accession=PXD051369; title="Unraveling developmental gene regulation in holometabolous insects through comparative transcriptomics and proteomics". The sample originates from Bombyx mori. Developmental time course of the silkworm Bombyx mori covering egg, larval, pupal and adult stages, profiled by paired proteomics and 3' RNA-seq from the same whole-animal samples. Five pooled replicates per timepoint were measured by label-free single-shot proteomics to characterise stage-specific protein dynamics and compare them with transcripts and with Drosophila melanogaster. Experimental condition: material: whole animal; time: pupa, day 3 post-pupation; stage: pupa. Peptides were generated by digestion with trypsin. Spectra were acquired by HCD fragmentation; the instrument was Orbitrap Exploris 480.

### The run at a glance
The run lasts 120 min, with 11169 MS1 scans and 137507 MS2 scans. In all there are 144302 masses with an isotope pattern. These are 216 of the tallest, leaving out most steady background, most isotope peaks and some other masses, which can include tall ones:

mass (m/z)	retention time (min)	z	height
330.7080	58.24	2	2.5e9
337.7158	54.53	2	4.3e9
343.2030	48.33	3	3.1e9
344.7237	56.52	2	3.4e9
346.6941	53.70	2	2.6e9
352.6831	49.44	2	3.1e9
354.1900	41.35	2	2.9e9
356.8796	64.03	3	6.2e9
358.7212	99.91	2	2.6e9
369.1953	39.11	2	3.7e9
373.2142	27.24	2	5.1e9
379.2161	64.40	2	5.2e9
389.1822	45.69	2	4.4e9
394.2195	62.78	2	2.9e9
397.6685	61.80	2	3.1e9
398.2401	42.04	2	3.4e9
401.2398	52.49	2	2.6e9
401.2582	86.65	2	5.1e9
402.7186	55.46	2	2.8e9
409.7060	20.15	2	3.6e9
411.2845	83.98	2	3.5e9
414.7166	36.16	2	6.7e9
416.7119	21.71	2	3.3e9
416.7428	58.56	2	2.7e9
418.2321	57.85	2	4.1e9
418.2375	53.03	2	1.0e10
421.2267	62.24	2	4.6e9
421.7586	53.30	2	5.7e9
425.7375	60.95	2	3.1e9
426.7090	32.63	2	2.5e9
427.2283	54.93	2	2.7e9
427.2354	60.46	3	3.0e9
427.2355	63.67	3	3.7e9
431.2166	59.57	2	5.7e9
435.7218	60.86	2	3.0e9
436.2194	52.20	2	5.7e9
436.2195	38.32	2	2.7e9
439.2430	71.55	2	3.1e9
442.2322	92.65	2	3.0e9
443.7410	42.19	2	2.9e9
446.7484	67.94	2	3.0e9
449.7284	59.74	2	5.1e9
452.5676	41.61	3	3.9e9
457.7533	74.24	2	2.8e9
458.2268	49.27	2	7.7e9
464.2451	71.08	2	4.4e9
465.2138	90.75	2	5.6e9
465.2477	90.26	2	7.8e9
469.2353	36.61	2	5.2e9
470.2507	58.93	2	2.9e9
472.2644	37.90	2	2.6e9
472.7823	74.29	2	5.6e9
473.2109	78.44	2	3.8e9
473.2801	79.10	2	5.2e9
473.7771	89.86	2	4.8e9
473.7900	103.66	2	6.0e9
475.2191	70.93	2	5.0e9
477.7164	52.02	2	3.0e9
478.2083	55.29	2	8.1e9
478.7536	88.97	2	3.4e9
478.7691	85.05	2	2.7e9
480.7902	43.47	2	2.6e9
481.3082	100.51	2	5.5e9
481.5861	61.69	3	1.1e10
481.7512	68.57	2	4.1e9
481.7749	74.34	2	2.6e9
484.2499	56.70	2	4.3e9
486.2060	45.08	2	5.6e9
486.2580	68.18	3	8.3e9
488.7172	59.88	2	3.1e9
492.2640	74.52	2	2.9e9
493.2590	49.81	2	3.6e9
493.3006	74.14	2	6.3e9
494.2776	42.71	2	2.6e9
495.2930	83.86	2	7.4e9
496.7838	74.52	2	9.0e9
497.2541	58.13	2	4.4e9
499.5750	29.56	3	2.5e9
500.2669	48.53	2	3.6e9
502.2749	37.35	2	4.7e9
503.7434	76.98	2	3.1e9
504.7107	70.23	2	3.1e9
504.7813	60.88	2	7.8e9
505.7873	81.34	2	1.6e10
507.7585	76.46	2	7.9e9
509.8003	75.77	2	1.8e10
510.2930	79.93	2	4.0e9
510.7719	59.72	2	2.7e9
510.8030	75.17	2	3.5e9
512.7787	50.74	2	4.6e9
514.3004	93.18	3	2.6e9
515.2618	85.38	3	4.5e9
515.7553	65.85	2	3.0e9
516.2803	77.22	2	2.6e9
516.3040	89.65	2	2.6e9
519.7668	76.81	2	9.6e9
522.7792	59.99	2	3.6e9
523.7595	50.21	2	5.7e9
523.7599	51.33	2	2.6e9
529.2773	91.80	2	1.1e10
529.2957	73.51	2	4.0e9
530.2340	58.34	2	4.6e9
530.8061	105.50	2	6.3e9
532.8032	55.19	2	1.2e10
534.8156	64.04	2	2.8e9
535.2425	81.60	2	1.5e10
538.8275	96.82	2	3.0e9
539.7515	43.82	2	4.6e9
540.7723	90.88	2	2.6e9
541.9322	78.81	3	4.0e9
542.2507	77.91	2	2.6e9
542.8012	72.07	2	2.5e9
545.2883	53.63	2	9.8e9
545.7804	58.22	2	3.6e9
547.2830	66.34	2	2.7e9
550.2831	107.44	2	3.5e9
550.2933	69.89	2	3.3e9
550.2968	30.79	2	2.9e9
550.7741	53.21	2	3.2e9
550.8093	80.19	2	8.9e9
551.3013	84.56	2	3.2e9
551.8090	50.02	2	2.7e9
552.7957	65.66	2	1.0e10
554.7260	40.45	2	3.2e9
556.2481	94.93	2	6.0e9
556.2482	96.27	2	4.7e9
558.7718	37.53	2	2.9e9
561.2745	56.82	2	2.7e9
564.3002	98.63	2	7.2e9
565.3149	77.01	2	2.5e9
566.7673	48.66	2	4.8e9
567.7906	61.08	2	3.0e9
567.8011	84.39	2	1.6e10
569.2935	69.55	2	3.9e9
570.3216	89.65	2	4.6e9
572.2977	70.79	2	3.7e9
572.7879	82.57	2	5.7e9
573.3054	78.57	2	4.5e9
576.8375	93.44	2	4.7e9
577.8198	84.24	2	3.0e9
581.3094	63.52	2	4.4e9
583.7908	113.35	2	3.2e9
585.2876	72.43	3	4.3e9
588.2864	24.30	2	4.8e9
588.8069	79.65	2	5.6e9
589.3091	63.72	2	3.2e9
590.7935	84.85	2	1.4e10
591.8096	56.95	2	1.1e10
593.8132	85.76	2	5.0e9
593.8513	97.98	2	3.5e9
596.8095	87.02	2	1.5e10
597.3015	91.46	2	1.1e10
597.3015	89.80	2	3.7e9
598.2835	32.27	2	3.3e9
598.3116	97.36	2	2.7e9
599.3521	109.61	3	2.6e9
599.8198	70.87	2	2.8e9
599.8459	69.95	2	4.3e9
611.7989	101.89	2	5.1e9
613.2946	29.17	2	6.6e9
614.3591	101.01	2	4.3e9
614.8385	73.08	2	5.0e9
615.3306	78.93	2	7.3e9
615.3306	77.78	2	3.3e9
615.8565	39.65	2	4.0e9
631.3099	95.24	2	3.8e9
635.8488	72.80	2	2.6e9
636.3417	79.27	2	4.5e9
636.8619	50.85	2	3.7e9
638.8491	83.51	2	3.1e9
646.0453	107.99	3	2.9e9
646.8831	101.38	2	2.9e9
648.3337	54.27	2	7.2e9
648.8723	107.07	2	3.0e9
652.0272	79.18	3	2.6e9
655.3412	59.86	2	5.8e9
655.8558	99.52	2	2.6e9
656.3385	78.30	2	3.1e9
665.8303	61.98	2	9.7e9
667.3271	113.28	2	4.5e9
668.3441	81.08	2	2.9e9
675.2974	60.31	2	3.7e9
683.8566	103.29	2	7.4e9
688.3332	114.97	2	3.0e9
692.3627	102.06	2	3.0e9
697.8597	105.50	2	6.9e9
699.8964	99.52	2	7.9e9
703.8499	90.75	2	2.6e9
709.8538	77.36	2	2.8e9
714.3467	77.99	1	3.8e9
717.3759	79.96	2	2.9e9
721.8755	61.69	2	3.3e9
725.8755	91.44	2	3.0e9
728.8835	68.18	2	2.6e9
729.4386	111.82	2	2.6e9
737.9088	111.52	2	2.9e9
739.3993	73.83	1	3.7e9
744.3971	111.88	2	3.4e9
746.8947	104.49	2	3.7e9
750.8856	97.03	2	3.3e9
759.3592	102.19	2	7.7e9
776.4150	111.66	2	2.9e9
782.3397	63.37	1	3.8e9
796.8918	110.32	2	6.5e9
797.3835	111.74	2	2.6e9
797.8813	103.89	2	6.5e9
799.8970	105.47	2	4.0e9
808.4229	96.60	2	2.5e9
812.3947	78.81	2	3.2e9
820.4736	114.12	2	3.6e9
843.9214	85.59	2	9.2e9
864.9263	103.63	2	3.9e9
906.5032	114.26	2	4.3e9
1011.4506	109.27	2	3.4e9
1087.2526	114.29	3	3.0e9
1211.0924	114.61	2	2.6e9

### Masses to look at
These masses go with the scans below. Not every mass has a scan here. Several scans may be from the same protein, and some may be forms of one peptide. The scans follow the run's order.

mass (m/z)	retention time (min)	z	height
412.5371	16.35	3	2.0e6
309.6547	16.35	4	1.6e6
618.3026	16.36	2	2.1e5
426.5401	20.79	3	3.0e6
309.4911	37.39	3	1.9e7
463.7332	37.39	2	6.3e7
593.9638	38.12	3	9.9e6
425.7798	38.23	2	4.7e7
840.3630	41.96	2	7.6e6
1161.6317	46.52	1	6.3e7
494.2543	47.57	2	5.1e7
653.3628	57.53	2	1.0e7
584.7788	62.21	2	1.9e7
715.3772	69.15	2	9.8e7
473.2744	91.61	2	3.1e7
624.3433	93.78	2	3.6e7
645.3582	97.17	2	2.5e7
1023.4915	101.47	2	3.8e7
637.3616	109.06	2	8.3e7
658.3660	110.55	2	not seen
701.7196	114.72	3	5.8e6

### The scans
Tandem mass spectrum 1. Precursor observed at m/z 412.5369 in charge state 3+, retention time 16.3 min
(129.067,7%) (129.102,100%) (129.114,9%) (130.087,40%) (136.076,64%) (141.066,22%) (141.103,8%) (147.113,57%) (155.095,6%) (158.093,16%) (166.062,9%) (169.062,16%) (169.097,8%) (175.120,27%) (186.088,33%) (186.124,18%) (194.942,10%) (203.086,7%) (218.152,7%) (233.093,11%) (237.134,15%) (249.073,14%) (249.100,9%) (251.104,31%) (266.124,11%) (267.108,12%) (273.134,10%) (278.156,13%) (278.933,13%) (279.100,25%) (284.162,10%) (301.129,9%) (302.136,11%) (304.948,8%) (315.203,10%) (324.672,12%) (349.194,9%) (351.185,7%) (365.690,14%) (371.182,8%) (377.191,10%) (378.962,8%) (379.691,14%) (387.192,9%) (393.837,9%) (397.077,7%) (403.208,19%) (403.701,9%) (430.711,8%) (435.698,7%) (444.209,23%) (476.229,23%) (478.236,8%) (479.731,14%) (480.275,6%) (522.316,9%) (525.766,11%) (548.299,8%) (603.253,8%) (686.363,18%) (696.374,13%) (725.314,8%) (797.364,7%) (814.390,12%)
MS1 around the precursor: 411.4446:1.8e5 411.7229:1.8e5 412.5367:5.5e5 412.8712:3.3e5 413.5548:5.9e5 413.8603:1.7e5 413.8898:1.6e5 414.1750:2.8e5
Peptide call: ANVHQAHEAMK (99%)
Source protein: Eukaryotic translation initiation factor 3 subunit M (101737255, A0A8R1WIC7)
Annotation: 129.102 [y1-H2O] | 130.087 [y1-NH3] | 147.113 [y1] | 158.093 [a2] | 169.062 [b2-NH3] | 186.088 [b2] | 278.156 [y2] | 349.194 [y3] | 371.182 [b7-NH3 2+] | 379.691 [b7 2+] | 435.698 [b8-NH3 2+] | 444.209 [b8 2+] | 476.229 [y8 2+] | 478.236 [y4] | 479.731 [b9 2+] | 525.766 [y9 2+] | 797.364 [y7-NH3] | 814.390 [y7]

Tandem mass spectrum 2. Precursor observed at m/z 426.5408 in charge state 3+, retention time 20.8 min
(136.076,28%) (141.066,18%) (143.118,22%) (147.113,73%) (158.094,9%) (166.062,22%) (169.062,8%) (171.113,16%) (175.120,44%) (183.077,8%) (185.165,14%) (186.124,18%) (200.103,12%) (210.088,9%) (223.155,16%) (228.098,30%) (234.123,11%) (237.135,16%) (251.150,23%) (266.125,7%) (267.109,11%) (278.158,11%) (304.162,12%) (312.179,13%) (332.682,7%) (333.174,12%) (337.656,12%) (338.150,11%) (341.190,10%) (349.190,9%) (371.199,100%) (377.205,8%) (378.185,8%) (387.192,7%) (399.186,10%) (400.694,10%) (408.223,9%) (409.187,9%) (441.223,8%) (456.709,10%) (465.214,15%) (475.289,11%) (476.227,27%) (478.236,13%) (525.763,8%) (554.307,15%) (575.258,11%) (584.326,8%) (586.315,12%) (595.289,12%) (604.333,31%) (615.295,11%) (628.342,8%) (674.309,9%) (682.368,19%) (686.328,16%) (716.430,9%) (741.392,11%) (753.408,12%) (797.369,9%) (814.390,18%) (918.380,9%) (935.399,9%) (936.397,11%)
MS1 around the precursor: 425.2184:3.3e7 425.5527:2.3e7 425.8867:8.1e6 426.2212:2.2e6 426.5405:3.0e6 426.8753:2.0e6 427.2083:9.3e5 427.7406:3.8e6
Against scan 1, this peptide measures about 42.01 Da heavier. Recurring here: that scan's y1, y2, y3, y4, y7, y8 2+ and y9 2+. Moved by the same mass, divided by the ion's charge: scan 1's b2 to 228.098, b7 2+ to 400.694, b8 2+ to 465.214.
Peptide call: [+42.0106]-ANVHQAHEAMK (80%); other (20%)
Source protein: Eukaryotic translation initiation factor 3 subunit M (101737255, A0A8R1WIC7), if the peptide is right
Annotation: 147.113 [y1] | 200.103 [a2] | 210.088 [b2-H2O] | 228.098 [b2] | 278.158 [y2] | 349.190 [y3] | 399.186 [y7-NH3 2+] | 400.694 [b7 2+] | 409.187 [int AHEA] | 456.709 [b8-NH3 2+] | 465.214 [b8 2+] | 476.227 [y8 2+] | 478.236 [y4] | 525.763 [y9 2+] | 575.258 [b5-NH3] | 615.295 [y5] | 686.328 [y6] | 797.369 [y7-NH3] | 814.390 [y7]

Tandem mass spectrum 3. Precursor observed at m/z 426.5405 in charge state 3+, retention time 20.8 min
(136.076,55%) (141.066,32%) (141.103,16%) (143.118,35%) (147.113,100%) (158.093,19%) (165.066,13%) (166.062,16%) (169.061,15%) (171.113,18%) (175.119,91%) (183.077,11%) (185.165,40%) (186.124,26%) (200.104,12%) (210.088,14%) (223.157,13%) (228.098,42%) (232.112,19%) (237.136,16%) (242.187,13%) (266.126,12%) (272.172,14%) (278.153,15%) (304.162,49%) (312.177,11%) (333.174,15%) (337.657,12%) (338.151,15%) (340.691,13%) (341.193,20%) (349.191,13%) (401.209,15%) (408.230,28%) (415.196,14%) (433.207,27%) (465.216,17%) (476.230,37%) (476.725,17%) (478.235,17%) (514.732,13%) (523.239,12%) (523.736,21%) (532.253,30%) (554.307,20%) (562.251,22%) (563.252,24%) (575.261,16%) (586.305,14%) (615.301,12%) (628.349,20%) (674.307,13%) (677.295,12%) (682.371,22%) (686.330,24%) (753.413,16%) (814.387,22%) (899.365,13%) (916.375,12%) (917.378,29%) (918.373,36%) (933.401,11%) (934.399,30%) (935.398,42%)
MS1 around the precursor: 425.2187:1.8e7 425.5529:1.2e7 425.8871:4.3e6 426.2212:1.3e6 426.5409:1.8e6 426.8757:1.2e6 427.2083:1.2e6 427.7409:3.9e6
Compared with scan 1, this peptide measures about 42.01 Da heavier. Recurring here: that scan's y1, y2, y3, y4, y7 and y8 2+. Moved by the same mass, divided by the ion's charge: scan 1's b2 to 228.098, b8 2+ to 465.216.
Peptide call: [+42.0106]-ANVHQAHEAMK (80%); other (20%)
Source protein: Eukaryotic translation initiation factor 3 subunit M (101737255, A0A8R1WIC7), if the peptide is right
Annotation: 147.113 [y1] | 200.104 [a2] | 210.088 [b2-H2O] | 228.098 [b2] | 278.153 [y2] | 349.191 [y3] | 465.216 [b8 2+] | 476.230 [y8 2+] | 478.235 [y4] | 575.261 [b5-NH3] | 686.330 [y6] | 814.387 [y7]

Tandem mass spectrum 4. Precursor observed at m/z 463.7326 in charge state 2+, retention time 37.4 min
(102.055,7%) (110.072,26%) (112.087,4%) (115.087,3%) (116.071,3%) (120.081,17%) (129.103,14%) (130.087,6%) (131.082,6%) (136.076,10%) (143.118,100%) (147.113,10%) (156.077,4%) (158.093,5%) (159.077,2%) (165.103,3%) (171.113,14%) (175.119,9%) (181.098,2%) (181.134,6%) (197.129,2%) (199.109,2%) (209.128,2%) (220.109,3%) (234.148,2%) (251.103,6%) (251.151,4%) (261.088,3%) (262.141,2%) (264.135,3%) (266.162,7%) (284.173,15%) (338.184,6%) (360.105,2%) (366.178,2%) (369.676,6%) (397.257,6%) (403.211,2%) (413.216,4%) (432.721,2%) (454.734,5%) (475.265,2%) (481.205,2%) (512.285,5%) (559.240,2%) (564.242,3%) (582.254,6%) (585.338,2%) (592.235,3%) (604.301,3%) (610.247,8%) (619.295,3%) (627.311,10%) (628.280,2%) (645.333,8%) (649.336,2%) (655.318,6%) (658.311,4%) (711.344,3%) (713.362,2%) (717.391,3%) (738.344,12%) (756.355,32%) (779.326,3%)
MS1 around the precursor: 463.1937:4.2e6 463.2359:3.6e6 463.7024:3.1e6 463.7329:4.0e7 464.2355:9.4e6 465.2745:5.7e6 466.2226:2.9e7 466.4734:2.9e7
Peptide call: GIEDDLHK (99%)
Source protein: Eukaryotic translation initiation factor 3 subunit M (101737255, A0A8R1WIC7)
Annotation: 102.055 [imm. E] | 110.072 [imm. H] | 129.103 [y1-H2O] | 130.087 [y1-NH3] | 143.118 [a2] | 147.113 [y1] | 171.113 [b2] | 251.151 [int LH] | 266.162 [y2-H2O] | 284.173 [y2] | 360.105 [int EDD] | 366.178 [int DLH] | 369.676 [y6-H2O 2+] | 397.257 [y3] | 454.734 [precursor-H2O 2+] | 481.205 [int DDLH] | 512.285 [y4] | 627.311 [y5] | 738.344 [y6-H2O] | 756.355 [y6]

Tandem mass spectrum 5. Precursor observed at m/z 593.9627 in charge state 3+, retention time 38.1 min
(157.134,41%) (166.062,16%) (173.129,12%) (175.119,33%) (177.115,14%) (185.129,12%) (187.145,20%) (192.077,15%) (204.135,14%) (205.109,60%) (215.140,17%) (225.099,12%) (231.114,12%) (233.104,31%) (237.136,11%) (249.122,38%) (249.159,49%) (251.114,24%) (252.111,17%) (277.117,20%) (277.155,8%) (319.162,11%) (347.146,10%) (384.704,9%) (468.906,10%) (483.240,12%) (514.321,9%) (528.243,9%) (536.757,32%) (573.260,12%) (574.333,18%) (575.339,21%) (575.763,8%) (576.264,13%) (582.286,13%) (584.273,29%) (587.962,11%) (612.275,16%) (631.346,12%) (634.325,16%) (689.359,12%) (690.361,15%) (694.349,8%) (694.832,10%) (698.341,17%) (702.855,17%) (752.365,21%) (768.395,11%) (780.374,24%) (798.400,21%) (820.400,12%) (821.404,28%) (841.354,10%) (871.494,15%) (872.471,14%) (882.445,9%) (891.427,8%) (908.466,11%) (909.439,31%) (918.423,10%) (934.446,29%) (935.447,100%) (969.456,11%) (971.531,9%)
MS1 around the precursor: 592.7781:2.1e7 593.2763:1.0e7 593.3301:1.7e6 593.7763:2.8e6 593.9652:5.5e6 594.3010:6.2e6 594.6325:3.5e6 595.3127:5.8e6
Peptide call: EFVHSQGLNHEQNIK (90%)
Source protein: Eukaryotic translation initiation factor 3 subunit M (101737255, A0A8R1WIC7)
Annotation: 249.122 [a2] | 277.117 [b2] | 384.704 [y6 2+] | 468.906 [y12 3+] | 587.962 [precursor-H2O 3+] | 631.346 [y5] | 634.325 [y11 2+] | 702.855 [y12 2+] | 768.395 [y6] | 882.445 [y7]

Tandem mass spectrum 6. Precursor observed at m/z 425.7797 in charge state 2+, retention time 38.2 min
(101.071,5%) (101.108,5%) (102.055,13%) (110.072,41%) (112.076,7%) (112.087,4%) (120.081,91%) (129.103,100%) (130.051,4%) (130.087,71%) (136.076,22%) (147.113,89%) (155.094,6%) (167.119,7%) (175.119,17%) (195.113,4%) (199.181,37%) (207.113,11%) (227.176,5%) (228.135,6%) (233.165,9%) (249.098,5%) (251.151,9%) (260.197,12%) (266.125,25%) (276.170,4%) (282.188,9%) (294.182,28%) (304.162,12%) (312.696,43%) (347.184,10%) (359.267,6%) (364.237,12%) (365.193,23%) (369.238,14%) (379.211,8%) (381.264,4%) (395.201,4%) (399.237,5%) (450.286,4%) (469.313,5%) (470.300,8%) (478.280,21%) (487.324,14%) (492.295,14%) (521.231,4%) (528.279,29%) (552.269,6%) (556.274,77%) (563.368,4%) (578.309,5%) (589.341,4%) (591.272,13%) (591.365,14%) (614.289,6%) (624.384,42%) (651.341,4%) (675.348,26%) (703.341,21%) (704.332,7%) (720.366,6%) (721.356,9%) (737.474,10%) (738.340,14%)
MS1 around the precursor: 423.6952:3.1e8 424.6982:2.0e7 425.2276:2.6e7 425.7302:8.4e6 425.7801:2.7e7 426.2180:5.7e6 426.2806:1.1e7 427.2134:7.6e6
Peptide call: LLHQVLK (98%)
Source protein: Eukaryotic translation initiation factor 3 subunit M (101737255, A0A8R1WIC7)
Annotation: 101.071 [imm. Q] | 101.108 [imm. K] | 110.072 [imm. H] | 129.103 [y1-H2O] | 130.087 [y1-NH3] | 147.113 [y1] | 199.181 [a2] | 227.176 [b2] | 260.197 [y2] | 312.696 [y5 2+] | 359.267 [y3] | 364.237 [b3] | 365.193 [int HQV] | 369.238 [y6 2+] | 379.211 [int LHQ] | 469.313 [y4-H2O] | 470.300 [y4-NH3] | 478.280 [int LHQV] | 487.324 [y4] | 492.295 [b4] | 563.368 [a5] | 591.365 [b5] | 624.384 [y5] | 737.474 [y6]

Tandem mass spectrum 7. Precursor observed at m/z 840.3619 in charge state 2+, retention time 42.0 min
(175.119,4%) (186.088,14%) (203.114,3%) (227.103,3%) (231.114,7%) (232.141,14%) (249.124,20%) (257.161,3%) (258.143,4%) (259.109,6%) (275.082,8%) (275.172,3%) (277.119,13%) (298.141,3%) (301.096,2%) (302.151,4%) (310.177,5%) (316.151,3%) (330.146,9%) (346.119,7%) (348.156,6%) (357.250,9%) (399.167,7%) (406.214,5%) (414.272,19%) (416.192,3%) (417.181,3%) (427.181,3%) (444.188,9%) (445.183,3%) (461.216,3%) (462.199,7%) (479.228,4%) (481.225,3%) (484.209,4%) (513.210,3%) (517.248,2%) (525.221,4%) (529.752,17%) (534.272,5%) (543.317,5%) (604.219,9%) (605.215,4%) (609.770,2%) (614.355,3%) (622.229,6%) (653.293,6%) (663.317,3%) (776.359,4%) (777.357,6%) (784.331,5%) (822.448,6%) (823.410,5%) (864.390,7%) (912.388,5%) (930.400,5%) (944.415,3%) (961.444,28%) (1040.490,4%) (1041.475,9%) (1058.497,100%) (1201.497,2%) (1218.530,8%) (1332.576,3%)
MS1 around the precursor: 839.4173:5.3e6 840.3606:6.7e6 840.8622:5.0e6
Peptide call: EFANC[+57.0215]PPSNEQMQK (99%)
Source protein: Eukaryotic translation initiation factor 3 subunit M (101737255, A0A8R1WIC7)
Annotation: 186.088 [int AN] | 249.124 [a2] | 257.161 [y2-H2O] | 258.143 [y2-NH3] | 259.109 [b2-H2O] | 275.082 [int NC[+57.0215]] | 275.172 [y2] | 277.119 [b2] | 330.146 [b3-H2O] | 346.119 [int ANC[+57.0215]] | 348.156 [b3] | 406.214 [y3] | 444.188 [b4-H2O] | 462.199 [b4] | 481.225 [y8 2+] | 517.248 [y4-NH3] | 529.752 [y9 2+] | 534.272 [y4] | 604.219 [b5-H2O] | 609.770 [y10 2+] | 622.229 [b5] | 653.293 [int PPSNEQ] | 663.317 [y5] | 777.357 [y6] | 864.390 [y7] | 944.415 [y8-NH3] | 961.444 [y8] | 1040.490 [y9-H2O] | 1041.475 [y9-NH3] | 1058.497 [y9] | 1201.497 [y10-NH3] | 1218.530 [y10] | 1332.576 [y11]

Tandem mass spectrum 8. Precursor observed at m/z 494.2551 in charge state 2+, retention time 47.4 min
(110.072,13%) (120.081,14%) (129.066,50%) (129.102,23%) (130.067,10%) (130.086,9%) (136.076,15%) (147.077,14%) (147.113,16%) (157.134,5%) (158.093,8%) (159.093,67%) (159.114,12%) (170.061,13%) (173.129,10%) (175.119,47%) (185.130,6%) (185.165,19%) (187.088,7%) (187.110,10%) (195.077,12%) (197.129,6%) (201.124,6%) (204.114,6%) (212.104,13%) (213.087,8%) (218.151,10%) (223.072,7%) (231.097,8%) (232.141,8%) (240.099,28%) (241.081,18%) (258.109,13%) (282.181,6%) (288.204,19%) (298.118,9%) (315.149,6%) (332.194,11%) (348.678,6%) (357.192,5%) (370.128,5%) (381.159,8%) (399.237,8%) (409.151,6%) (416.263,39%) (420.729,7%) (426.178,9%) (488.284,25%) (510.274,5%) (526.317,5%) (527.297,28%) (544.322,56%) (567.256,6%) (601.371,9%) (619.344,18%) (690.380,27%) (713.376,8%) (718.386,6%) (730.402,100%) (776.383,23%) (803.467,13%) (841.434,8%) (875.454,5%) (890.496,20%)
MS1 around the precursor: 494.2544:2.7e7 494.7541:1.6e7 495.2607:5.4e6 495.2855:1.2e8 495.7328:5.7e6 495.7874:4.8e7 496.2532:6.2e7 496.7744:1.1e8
Peptide call: EQWQQLR (99%)
Source protein: Eukaryotic translation initiation factor 3 subunit M (101737255, A0A8R1WIC7)
Annotation: 158.093 [y1-NH3] | 159.093 [imm. W] | 175.119 [y1] | 240.099 [b2-H2O] | 241.081 [b2-NH3] | 258.109 [b2] | 288.204 [y2] | 315.149 [int QW] | 357.192 [y5-NH3 2+] | 399.237 [y3-NH3] | 416.263 [y3] | 426.178 [b3-H2O] | 527.297 [y4-NH3] | 544.322 [y4] | 713.376 [y5-NH3] | 730.402 [y5] | 841.434 [y6-NH3]

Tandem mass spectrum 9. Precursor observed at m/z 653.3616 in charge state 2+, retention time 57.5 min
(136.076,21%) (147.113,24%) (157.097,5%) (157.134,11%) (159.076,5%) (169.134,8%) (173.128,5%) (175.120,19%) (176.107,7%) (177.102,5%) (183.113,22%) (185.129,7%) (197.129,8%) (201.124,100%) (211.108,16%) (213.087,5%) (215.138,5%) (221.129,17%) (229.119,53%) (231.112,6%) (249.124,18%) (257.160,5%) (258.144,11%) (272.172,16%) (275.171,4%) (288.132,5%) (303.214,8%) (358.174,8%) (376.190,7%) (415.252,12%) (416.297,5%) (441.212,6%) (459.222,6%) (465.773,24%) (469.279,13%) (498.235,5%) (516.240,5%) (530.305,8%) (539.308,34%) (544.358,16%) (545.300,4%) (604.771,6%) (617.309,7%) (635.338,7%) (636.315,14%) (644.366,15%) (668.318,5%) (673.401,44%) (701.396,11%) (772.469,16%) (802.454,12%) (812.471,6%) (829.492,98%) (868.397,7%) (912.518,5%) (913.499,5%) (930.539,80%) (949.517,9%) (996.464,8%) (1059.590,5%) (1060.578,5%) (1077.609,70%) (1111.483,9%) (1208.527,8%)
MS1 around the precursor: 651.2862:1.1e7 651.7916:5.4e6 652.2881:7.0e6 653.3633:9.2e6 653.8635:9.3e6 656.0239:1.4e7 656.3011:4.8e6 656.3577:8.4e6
Peptide call: EVFTGVEQLRK (99%)
Source protein: Eukaryotic translation initiation factor 3 subunit M (101737255, A0A8R1WIC7)
Annotation: 147.113 [y1] | 157.097 [int GV] | 159.076 [int TG] | 201.124 [a2] | 211.108 [b2-H2O] | 221.129 [int FT-CO] | 229.119 [b2] | 231.112 [int FT-H2O] | 249.124 [int FT] | 258.144 [int TGV] | 303.214 [y2] | 358.174 [b3-H2O] | 376.190 [b3] | 415.252 [y7 2+] | 416.297 [y3] | 459.222 [b4-H2O] | 465.773 [y8 2+] | 530.305 [y9-H2O 2+] | 539.308 [y9 2+] | 544.358 [y4] | 673.401 [y5] | 772.469 [y6] | 812.471 [y7-NH3] | 829.492 [y7] | 930.539 [y8] | 1059.590 [y9-H2O] | 1060.578 [y9-NH3] | 1077.609 [y9]

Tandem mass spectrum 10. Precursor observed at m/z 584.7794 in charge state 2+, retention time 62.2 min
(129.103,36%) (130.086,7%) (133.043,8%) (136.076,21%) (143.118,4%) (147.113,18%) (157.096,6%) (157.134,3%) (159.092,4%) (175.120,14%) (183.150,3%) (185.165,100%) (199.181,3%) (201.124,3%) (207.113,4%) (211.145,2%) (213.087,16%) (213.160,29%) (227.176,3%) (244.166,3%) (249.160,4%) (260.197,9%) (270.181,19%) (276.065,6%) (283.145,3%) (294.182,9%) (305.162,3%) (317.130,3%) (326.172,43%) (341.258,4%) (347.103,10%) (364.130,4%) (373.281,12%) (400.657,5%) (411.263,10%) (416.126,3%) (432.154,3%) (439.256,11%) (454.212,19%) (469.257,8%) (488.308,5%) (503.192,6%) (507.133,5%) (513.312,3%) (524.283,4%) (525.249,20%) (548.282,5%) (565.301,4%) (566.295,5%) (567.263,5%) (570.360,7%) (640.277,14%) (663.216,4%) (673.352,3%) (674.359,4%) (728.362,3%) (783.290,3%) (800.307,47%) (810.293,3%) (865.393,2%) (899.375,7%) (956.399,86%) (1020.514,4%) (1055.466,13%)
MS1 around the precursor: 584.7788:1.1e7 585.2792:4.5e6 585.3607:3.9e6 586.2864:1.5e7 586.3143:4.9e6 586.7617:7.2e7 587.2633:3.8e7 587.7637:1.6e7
Peptide call: IVGVC[+57.0215]DAC[+57.0215]FK (99%)
Source protein: Eukaryotic translation initiation factor 3 subunit M (101737255, A0A8R1WIC7)
Annotation: 129.103 [y1-H2O] | 130.086 [y1-NH3] | 133.043 [imm. C(cam)] | 147.113 [y1] | 157.096 [int VG] | 185.165 [a2] | 213.160 [b2] | 270.181 [b3] | 276.065 [int C[+57.0215]D] | 294.182 [y2] | 317.130 [int GVC[+57.0215]] | 347.103 [int C[+57.0215]DA] | 400.657 [y6 2+] | 432.154 [int GVC[+57.0215]D] | 454.212 [y3] | 507.133 [int C[+57.0215]DAC[+57.0215]] | 525.249 [y4] | 640.277 [y5] | 800.307 [y6] | 899.375 [y7] | 956.399 [y8] | 1055.466 [y9]

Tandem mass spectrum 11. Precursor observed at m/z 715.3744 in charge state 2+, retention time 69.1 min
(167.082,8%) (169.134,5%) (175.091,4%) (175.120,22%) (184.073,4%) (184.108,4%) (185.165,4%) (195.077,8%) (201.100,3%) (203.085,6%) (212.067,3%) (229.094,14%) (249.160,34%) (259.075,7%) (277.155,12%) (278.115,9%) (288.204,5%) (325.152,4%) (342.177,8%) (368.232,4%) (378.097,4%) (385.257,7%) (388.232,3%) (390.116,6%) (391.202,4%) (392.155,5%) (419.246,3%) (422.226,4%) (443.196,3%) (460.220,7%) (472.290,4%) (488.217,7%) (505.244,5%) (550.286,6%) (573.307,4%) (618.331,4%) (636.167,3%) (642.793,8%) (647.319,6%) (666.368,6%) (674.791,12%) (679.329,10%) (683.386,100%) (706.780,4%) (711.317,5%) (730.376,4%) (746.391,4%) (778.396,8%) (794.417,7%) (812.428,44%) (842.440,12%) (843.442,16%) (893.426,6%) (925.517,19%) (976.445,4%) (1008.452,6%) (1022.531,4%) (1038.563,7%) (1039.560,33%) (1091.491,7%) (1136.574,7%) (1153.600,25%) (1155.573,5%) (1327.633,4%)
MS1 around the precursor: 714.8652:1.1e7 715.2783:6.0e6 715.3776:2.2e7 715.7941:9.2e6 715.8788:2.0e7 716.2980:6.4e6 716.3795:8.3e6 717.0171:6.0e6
Peptide call: LYNNLEPNSPLR (99%)
Source protein: Eukaryotic translation initiation factor 3 subunit M (101737255, A0A8R1WIC7)
Annotation: 175.120 [y1] | 201.100 [int NN-CO] | 229.094 [int NN] | 249.160 [a2] | 277.155 [b2] | 278.115 [int YN] | 288.204 [y2] | 342.177 [int NNL] | 368.232 [y3-NH3] | 385.257 [y3] | 391.202 [b3] | 392.155 [int YNN] | 472.290 [y4] | 488.217 [b4-NH3] | 505.244 [b4] | 618.331 [b5] | 683.386 [y6] | 794.417 [y7-H2O] | 812.428 [y7] | 925.517 [y8] | 1022.531 [y9-NH3] | 1039.560 [y9] | 1136.574 [y10-NH3] | 1153.600 [y10]
Apparently also in the isolation window: QM[+15.9949]M[+15.9949]DDVEMMIR [z=2] - 419.246 [y3] | 550.286 [y4] | 679.329 [y5] | 778.396 [y6] | 893.426 [y7] | 1008.452 [y8]

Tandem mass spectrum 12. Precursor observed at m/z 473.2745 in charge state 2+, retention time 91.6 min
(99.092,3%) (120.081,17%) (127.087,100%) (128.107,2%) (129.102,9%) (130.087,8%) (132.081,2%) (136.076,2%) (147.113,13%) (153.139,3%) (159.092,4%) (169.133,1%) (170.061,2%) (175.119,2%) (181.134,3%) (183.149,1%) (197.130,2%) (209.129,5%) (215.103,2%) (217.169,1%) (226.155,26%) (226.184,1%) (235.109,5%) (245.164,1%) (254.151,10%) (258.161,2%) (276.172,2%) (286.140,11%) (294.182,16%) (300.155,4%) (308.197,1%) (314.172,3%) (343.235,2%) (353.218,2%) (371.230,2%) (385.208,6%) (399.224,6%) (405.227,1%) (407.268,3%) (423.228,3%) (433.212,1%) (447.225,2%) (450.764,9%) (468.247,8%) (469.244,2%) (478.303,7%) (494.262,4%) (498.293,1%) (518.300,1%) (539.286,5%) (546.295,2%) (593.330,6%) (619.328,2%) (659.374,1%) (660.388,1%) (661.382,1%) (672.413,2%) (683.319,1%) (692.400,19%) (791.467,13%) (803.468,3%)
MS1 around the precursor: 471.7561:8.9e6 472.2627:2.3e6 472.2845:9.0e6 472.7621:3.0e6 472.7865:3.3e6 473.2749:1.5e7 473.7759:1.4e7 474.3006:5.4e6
Peptide call: [-17.0265]-QIKDALFK (99%)
Source protein: Uncharacterized protein (A0A8R2R969)
Annotation: 120.081 [imm. F] | 129.102 [y1-H2O] | 130.087 [y1-NH3] | 147.113 [y1] | 197.130 [a2] | 276.172 [y2-H2O] | 294.182 [y2] | 300.155 [int DAL] | 353.218 [b3] | 407.268 [y3] | 447.225 [int DALF] | 468.247 [b4] | 478.303 [y4] | 539.286 [b5] | 593.330 [y5]

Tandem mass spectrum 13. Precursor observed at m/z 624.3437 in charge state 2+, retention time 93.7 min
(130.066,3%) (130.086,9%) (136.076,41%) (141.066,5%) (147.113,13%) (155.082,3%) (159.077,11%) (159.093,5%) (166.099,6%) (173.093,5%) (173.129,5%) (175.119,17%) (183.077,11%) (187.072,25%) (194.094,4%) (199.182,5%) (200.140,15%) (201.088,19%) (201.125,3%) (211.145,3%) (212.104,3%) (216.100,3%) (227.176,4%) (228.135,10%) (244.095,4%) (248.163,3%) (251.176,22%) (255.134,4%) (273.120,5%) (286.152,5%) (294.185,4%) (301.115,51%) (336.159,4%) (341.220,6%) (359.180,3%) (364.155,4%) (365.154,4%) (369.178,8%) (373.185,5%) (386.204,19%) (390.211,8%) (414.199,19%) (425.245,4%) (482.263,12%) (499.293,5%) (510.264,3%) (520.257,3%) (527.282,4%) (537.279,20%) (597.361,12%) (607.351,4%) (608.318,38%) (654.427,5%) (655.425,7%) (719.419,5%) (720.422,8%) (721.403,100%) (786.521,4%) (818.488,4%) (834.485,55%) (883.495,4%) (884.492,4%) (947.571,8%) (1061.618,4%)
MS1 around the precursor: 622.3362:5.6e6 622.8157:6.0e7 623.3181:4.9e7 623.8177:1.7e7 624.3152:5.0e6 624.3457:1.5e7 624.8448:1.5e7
Peptide call: GENLILAFSQR (99%)
Source protein: Eukaryotic translation initiation factor 3 subunit M (101737255, A0A8R1WIC7)
Annotation: 159.077 [a2] | 175.119 [y1] | 187.072 [b2] | 199.182 [int LI-CO] | 200.140 [int NL-CO] | 216.100 [int SQ] | 227.176 [int LI] | 228.135 [int NL] | 244.095 [int EN] | 273.120 [a3] | 286.152 [y2-NH3] | 301.115 [b3] | 341.220 [int NLI] | 373.185 [y3-NH3] | 386.204 [a4] | 390.211 [y3] | 414.199 [b4] | 520.257 [y4-NH3] | 527.282 [b5] | 537.279 [y4] | 608.318 [y5] | 721.403 [y6] | 834.485 [y7] | 947.571 [y8] | 1061.618 [y9]

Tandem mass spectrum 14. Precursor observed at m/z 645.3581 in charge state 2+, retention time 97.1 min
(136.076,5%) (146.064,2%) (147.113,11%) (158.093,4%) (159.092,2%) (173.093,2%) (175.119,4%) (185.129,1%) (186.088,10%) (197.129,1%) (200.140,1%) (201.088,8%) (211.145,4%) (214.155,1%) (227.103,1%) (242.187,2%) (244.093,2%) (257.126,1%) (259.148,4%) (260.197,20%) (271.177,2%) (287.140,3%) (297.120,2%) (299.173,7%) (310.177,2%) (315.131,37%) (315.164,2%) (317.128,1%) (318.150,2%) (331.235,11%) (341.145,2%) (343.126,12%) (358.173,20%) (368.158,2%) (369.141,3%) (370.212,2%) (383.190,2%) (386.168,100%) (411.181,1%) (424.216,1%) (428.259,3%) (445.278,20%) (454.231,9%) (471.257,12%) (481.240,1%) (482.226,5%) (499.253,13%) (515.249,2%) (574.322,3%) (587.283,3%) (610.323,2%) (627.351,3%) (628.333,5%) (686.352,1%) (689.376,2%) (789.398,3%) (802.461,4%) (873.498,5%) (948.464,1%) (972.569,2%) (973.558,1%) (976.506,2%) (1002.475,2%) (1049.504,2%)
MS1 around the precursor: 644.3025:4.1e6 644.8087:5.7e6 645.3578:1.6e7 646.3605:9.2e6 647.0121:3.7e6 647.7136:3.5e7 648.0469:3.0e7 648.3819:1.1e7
Peptide call: LGM[+15.9949]VALQSLWR (90%)
Source protein: Eukaryotic translation initiation factor 3 subunit M (101737255, A0A8R1WIC7)
Annotation: 158.093 [y1-NH3] | 159.092 [imm. W] | 175.119 [y1] | 318.150 [b3] | 689.376 [y5] | 802.461 [y6] | 873.498 [y7] | 972.569 [y8]

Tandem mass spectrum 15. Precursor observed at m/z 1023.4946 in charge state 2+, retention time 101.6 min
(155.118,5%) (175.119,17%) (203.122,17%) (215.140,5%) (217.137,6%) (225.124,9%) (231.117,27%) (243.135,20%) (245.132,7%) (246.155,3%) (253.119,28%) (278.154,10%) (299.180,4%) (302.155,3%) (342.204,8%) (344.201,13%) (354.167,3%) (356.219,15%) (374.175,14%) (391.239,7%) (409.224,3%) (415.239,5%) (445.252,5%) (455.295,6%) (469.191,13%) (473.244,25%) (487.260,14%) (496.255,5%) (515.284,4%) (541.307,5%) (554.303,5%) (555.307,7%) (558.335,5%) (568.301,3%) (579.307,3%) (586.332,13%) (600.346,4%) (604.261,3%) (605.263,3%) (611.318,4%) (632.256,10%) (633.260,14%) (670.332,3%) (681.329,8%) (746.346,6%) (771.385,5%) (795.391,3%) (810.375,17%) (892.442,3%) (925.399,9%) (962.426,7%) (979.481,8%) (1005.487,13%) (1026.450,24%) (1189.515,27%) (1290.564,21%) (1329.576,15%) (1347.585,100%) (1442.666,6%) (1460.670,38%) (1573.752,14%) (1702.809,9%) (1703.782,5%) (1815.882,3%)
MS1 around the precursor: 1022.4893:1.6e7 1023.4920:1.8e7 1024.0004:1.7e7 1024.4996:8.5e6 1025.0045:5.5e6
Peptide call: VMIELLGTYTDENASYAR (99%)
Source protein: Eukaryotic translation initiation factor 3 subunit M (101737255, A0A8R1WIC7)
Annotation: 175.119 [y1] | 203.122 [a2] | 215.140 [int IE-CO] | 217.137 [int MI-CO] | 225.124 [int IE-H2O] | 231.117 [b2] | 243.135 [int IE] | 245.132 [int MI] | 246.155 [y2] | 344.201 [b3] | 356.219 [int IEL] | 374.175 [int MIE] | 409.224 [y3] | 445.252 [a4] | 473.244 [b4] | 487.260 [int MIEL] | 496.255 [y4] | 558.335 [a5] | 586.332 [b5] | 681.329 [y6] | 810.375 [y7] | 925.399 [y8] | 1026.450 [y9] | 1189.515 [y10] | 1290.564 [y11] | 1329.576 [y12-H2O] | 1347.585 [y12] | 1442.666 [y13-H2O] | 1460.670 [y13] | 1573.752 [y14] | 1702.809 [y15] | 1815.882 [y16]

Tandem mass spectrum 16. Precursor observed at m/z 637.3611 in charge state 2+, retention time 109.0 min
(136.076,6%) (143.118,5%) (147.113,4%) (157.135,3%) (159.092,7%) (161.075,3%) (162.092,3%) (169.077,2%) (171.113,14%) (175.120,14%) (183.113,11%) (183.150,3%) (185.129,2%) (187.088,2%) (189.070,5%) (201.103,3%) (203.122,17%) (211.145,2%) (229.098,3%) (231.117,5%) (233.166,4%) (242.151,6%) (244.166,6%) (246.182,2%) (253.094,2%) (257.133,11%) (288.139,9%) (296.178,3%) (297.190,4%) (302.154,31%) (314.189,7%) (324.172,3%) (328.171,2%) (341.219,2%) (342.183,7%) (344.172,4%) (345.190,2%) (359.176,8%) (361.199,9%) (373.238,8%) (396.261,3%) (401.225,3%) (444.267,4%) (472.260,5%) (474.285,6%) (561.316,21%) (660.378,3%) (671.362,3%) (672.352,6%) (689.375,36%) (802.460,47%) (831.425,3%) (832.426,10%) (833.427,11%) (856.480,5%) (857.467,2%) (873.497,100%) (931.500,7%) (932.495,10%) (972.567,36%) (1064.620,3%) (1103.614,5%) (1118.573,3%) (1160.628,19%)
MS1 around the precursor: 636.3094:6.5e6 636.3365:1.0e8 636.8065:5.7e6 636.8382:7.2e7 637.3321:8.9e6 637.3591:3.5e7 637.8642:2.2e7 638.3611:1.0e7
Against scan 14, the neutral mass is about 15.99 Da lighter. Recurring here: that scan's y1, y5, y6, y7 and y8. Shifted by that mass: scan 14's b3 to 302.154.
Peptide call: LGMVALQSLWR (99%)
Source protein: Eukaryotic translation initiation factor 3 subunit M (101737255, A0A8R1WIC7)
Annotation: 143.118 [a2] | 157.135 [int AL-CO] | 159.092 [imm. W] | 161.075 [int GM-CO] | 171.113 [b2] | 175.120 [y1] | 185.129 [int AL] | 189.070 [int GM] | 203.122 [int MV-CO] | 231.117 [int MV] | 242.151 [int LQ] | 288.139 [int GMV] | 302.154 [b3] | 344.172 [y2-NH3] | 345.190 [y5 2+] | 359.176 [int GMVA] | 361.199 [y2] | 401.225 [b4] | 444.267 [a5] | 472.260 [b5] | 474.285 [y3] | 561.316 [y4] | 671.362 [y5-H2O] | 672.352 [y5-NH3] | 689.375 [y5] | 802.460 [y6] | 873.497 [y7] | 972.567 [y8] | 1103.614 [y9] | 1160.628 [y10]

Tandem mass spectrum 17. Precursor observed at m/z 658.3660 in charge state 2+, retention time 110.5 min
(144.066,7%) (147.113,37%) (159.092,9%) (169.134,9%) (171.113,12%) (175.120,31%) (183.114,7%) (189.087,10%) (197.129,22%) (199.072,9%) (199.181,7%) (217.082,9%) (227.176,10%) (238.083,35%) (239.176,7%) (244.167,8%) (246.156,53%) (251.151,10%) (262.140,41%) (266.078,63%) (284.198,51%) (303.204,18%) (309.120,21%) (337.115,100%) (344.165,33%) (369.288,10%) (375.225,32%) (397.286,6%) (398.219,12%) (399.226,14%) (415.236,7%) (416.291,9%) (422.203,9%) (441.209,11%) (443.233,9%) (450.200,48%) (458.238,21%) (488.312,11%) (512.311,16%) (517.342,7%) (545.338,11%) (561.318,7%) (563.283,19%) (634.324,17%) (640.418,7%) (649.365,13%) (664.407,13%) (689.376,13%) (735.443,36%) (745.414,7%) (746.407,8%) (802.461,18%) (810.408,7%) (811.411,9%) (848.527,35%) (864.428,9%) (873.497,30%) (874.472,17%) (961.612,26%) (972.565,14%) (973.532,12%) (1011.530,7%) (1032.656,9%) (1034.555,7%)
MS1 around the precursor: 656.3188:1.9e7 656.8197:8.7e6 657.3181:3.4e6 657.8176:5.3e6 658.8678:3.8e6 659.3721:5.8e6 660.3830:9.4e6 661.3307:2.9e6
Against scan 14, the neutral mass is about 26.02 Da heavier. Shared peaks include that scan's y1, y5, y6, y7 and y8. Moved by the same mass: that scan's b3 to 344.165.
Peptide call: [+26.0157]-LGM[+15.9949]VALQSLWR (80%); other (20%)
Source protein: Eukaryotic translation initiation factor 3 subunit M (101737255, A0A8R1WIC7), if the peptide is right
Annotation: 159.092 [imm. W] | 169.134 [a2] | 175.120 [y1] | 197.129 [b2] | 344.165 [b3] | 415.236 [a4] | 443.233 [b4] | 561.318 [y4] | 649.365 [precursor-H2O 2+] | 689.376 [y5] | 802.461 [y6] | 873.497 [y7] | 972.565 [y8]

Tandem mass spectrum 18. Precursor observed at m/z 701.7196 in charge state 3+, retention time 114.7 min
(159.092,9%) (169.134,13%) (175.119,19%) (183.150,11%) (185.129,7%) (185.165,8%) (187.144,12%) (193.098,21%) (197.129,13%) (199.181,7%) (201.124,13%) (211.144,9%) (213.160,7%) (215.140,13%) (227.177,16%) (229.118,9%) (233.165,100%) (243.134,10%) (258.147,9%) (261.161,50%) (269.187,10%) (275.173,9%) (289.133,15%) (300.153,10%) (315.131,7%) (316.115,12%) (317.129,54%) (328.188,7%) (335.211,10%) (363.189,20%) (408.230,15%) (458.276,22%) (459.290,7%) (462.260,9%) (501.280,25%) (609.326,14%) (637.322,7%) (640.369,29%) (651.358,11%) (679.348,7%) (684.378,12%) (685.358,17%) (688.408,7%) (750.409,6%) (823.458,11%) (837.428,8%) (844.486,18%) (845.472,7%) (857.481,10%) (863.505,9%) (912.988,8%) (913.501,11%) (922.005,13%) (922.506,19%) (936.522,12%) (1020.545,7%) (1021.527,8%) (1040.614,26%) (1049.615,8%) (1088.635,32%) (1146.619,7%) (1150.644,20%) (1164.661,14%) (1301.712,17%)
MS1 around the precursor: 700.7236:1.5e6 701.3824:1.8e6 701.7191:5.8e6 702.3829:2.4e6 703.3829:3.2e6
Peptide call: FLEGELIHDLLTIFVSEK (99%)
Source protein: Eukaryotic translation initiation factor 3 subunit M (101737255, A0A8R1WIC7)
Annotation: 233.165 [a2] | 258.147 [y2-H2O] | 261.161 [b2] | 316.115 [int EGE] | 363.189 [y3] | 462.260 [y4] | 609.326 [y5] | 651.358 [y11 2+] | 823.458 [y7] | 857.481 [y15 2+] | 912.988 [y16-H2O 2+] | 913.501 [y16-NH3 2+] | 922.005 [y16 2+] | 922.506 [y16 2+ M+1] | 936.522 [y8] | 1049.615 [y9] | 1146.619 [y10-H2O] | 1164.661 [y10] | 1301.712 [y11]

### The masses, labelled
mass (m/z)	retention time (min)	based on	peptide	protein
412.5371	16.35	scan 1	ANVHQAHEAMK	Eukaryotic translation initiation factor 3 subunit M (A0A8R1WIC7)
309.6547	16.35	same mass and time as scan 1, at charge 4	ANVHQAHEAMK	Eukaryotic translation initiation factor 3 subunit M (A0A8R1WIC7)
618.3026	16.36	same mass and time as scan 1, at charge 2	ANVHQAHEAMK	Eukaryotic translation initiation factor 3 subunit M (A0A8R1WIC7)
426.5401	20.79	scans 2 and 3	[+42.0106]-ANVHQAHEAMK (uncertain)	Eukaryotic translation initiation factor 3 subunit M (A0A8R1WIC7), if the peptide is right
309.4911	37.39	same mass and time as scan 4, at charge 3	GIEDDLHK	Eukaryotic translation initiation factor 3 subunit M (A0A8R1WIC7)
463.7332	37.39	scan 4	GIEDDLHK	Eukaryotic translation initiation factor 3 subunit M (A0A8R1WIC7)
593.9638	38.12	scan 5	EFVHSQGLNHEQNIK	Eukaryotic translation initiation factor 3 subunit M (A0A8R1WIC7)
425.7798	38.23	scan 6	LLHQVLK	Eukaryotic translation initiation factor 3 subunit M (A0A8R1WIC7)
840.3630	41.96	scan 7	EFANC[+57.0215]PPSNEQMQK	Eukaryotic translation initiation factor 3 subunit M (A0A8R1WIC7)
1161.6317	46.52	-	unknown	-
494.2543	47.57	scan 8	EQWQQLR	Eukaryotic translation initiation factor 3 subunit M (A0A8R1WIC7)
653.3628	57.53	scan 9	EVFTGVEQLRK	Eukaryotic translation initiation factor 3 subunit M (A0A8R1WIC7)
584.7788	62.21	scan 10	IVGVC[+57.0215]DAC[+57.0215]FK	Eukaryotic translation initiation factor 3 subunit M (A0A8R1WIC7)
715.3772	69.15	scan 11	LYNNLEPNSPLR	Eukaryotic translation initiation factor 3 subunit M (A0A8R1WIC7)
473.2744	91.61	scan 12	[-17.0265]-QIKDALFK	Uncharacterized protein (A0A8R2R969)
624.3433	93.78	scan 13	GENLILAFSQR	Eukaryotic translation initiation factor 3 subunit M (A0A8R1WIC7)
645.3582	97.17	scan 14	LGM[+15.9949]VALQSLWR	Eukaryotic translation initiation factor 3 subunit M (A0A8R1WIC7)
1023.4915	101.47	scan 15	VMIELLGTYTDENASYAR	Eukaryotic translation initiation factor 3 subunit M (A0A8R1WIC7)
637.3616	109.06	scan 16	LGMVALQSLWR	Eukaryotic translation initiation factor 3 subunit M (A0A8R1WIC7)
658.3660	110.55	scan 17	[+26.0157]-LGM[+15.9949]VALQSLWR (uncertain)	Eukaryotic translation initiation factor 3 subunit M (A0A8R1WIC7), if the peptide is right
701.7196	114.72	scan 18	FLEGELIHDLLTIFVSEK	Eukaryotic translation initiation factor 3 subunit M (A0A8R1WIC7)

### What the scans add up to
- Scans 1, 4, 5, 6, 7, 8, 9, 10, 11, 13, 14, 15, 16 and 18: 13 peptides of Eukaryotic translation initiation factor 3 subunit M (101737255, A0A8R1WIC7). These scans cover residues 38-55, 81-91, 100-122, 141-165, 169-175, 185-202, 232-249, 262-276, 346-352 and 360-370 of its 386 residues. Scans 2, 3 and 17 may belong here too.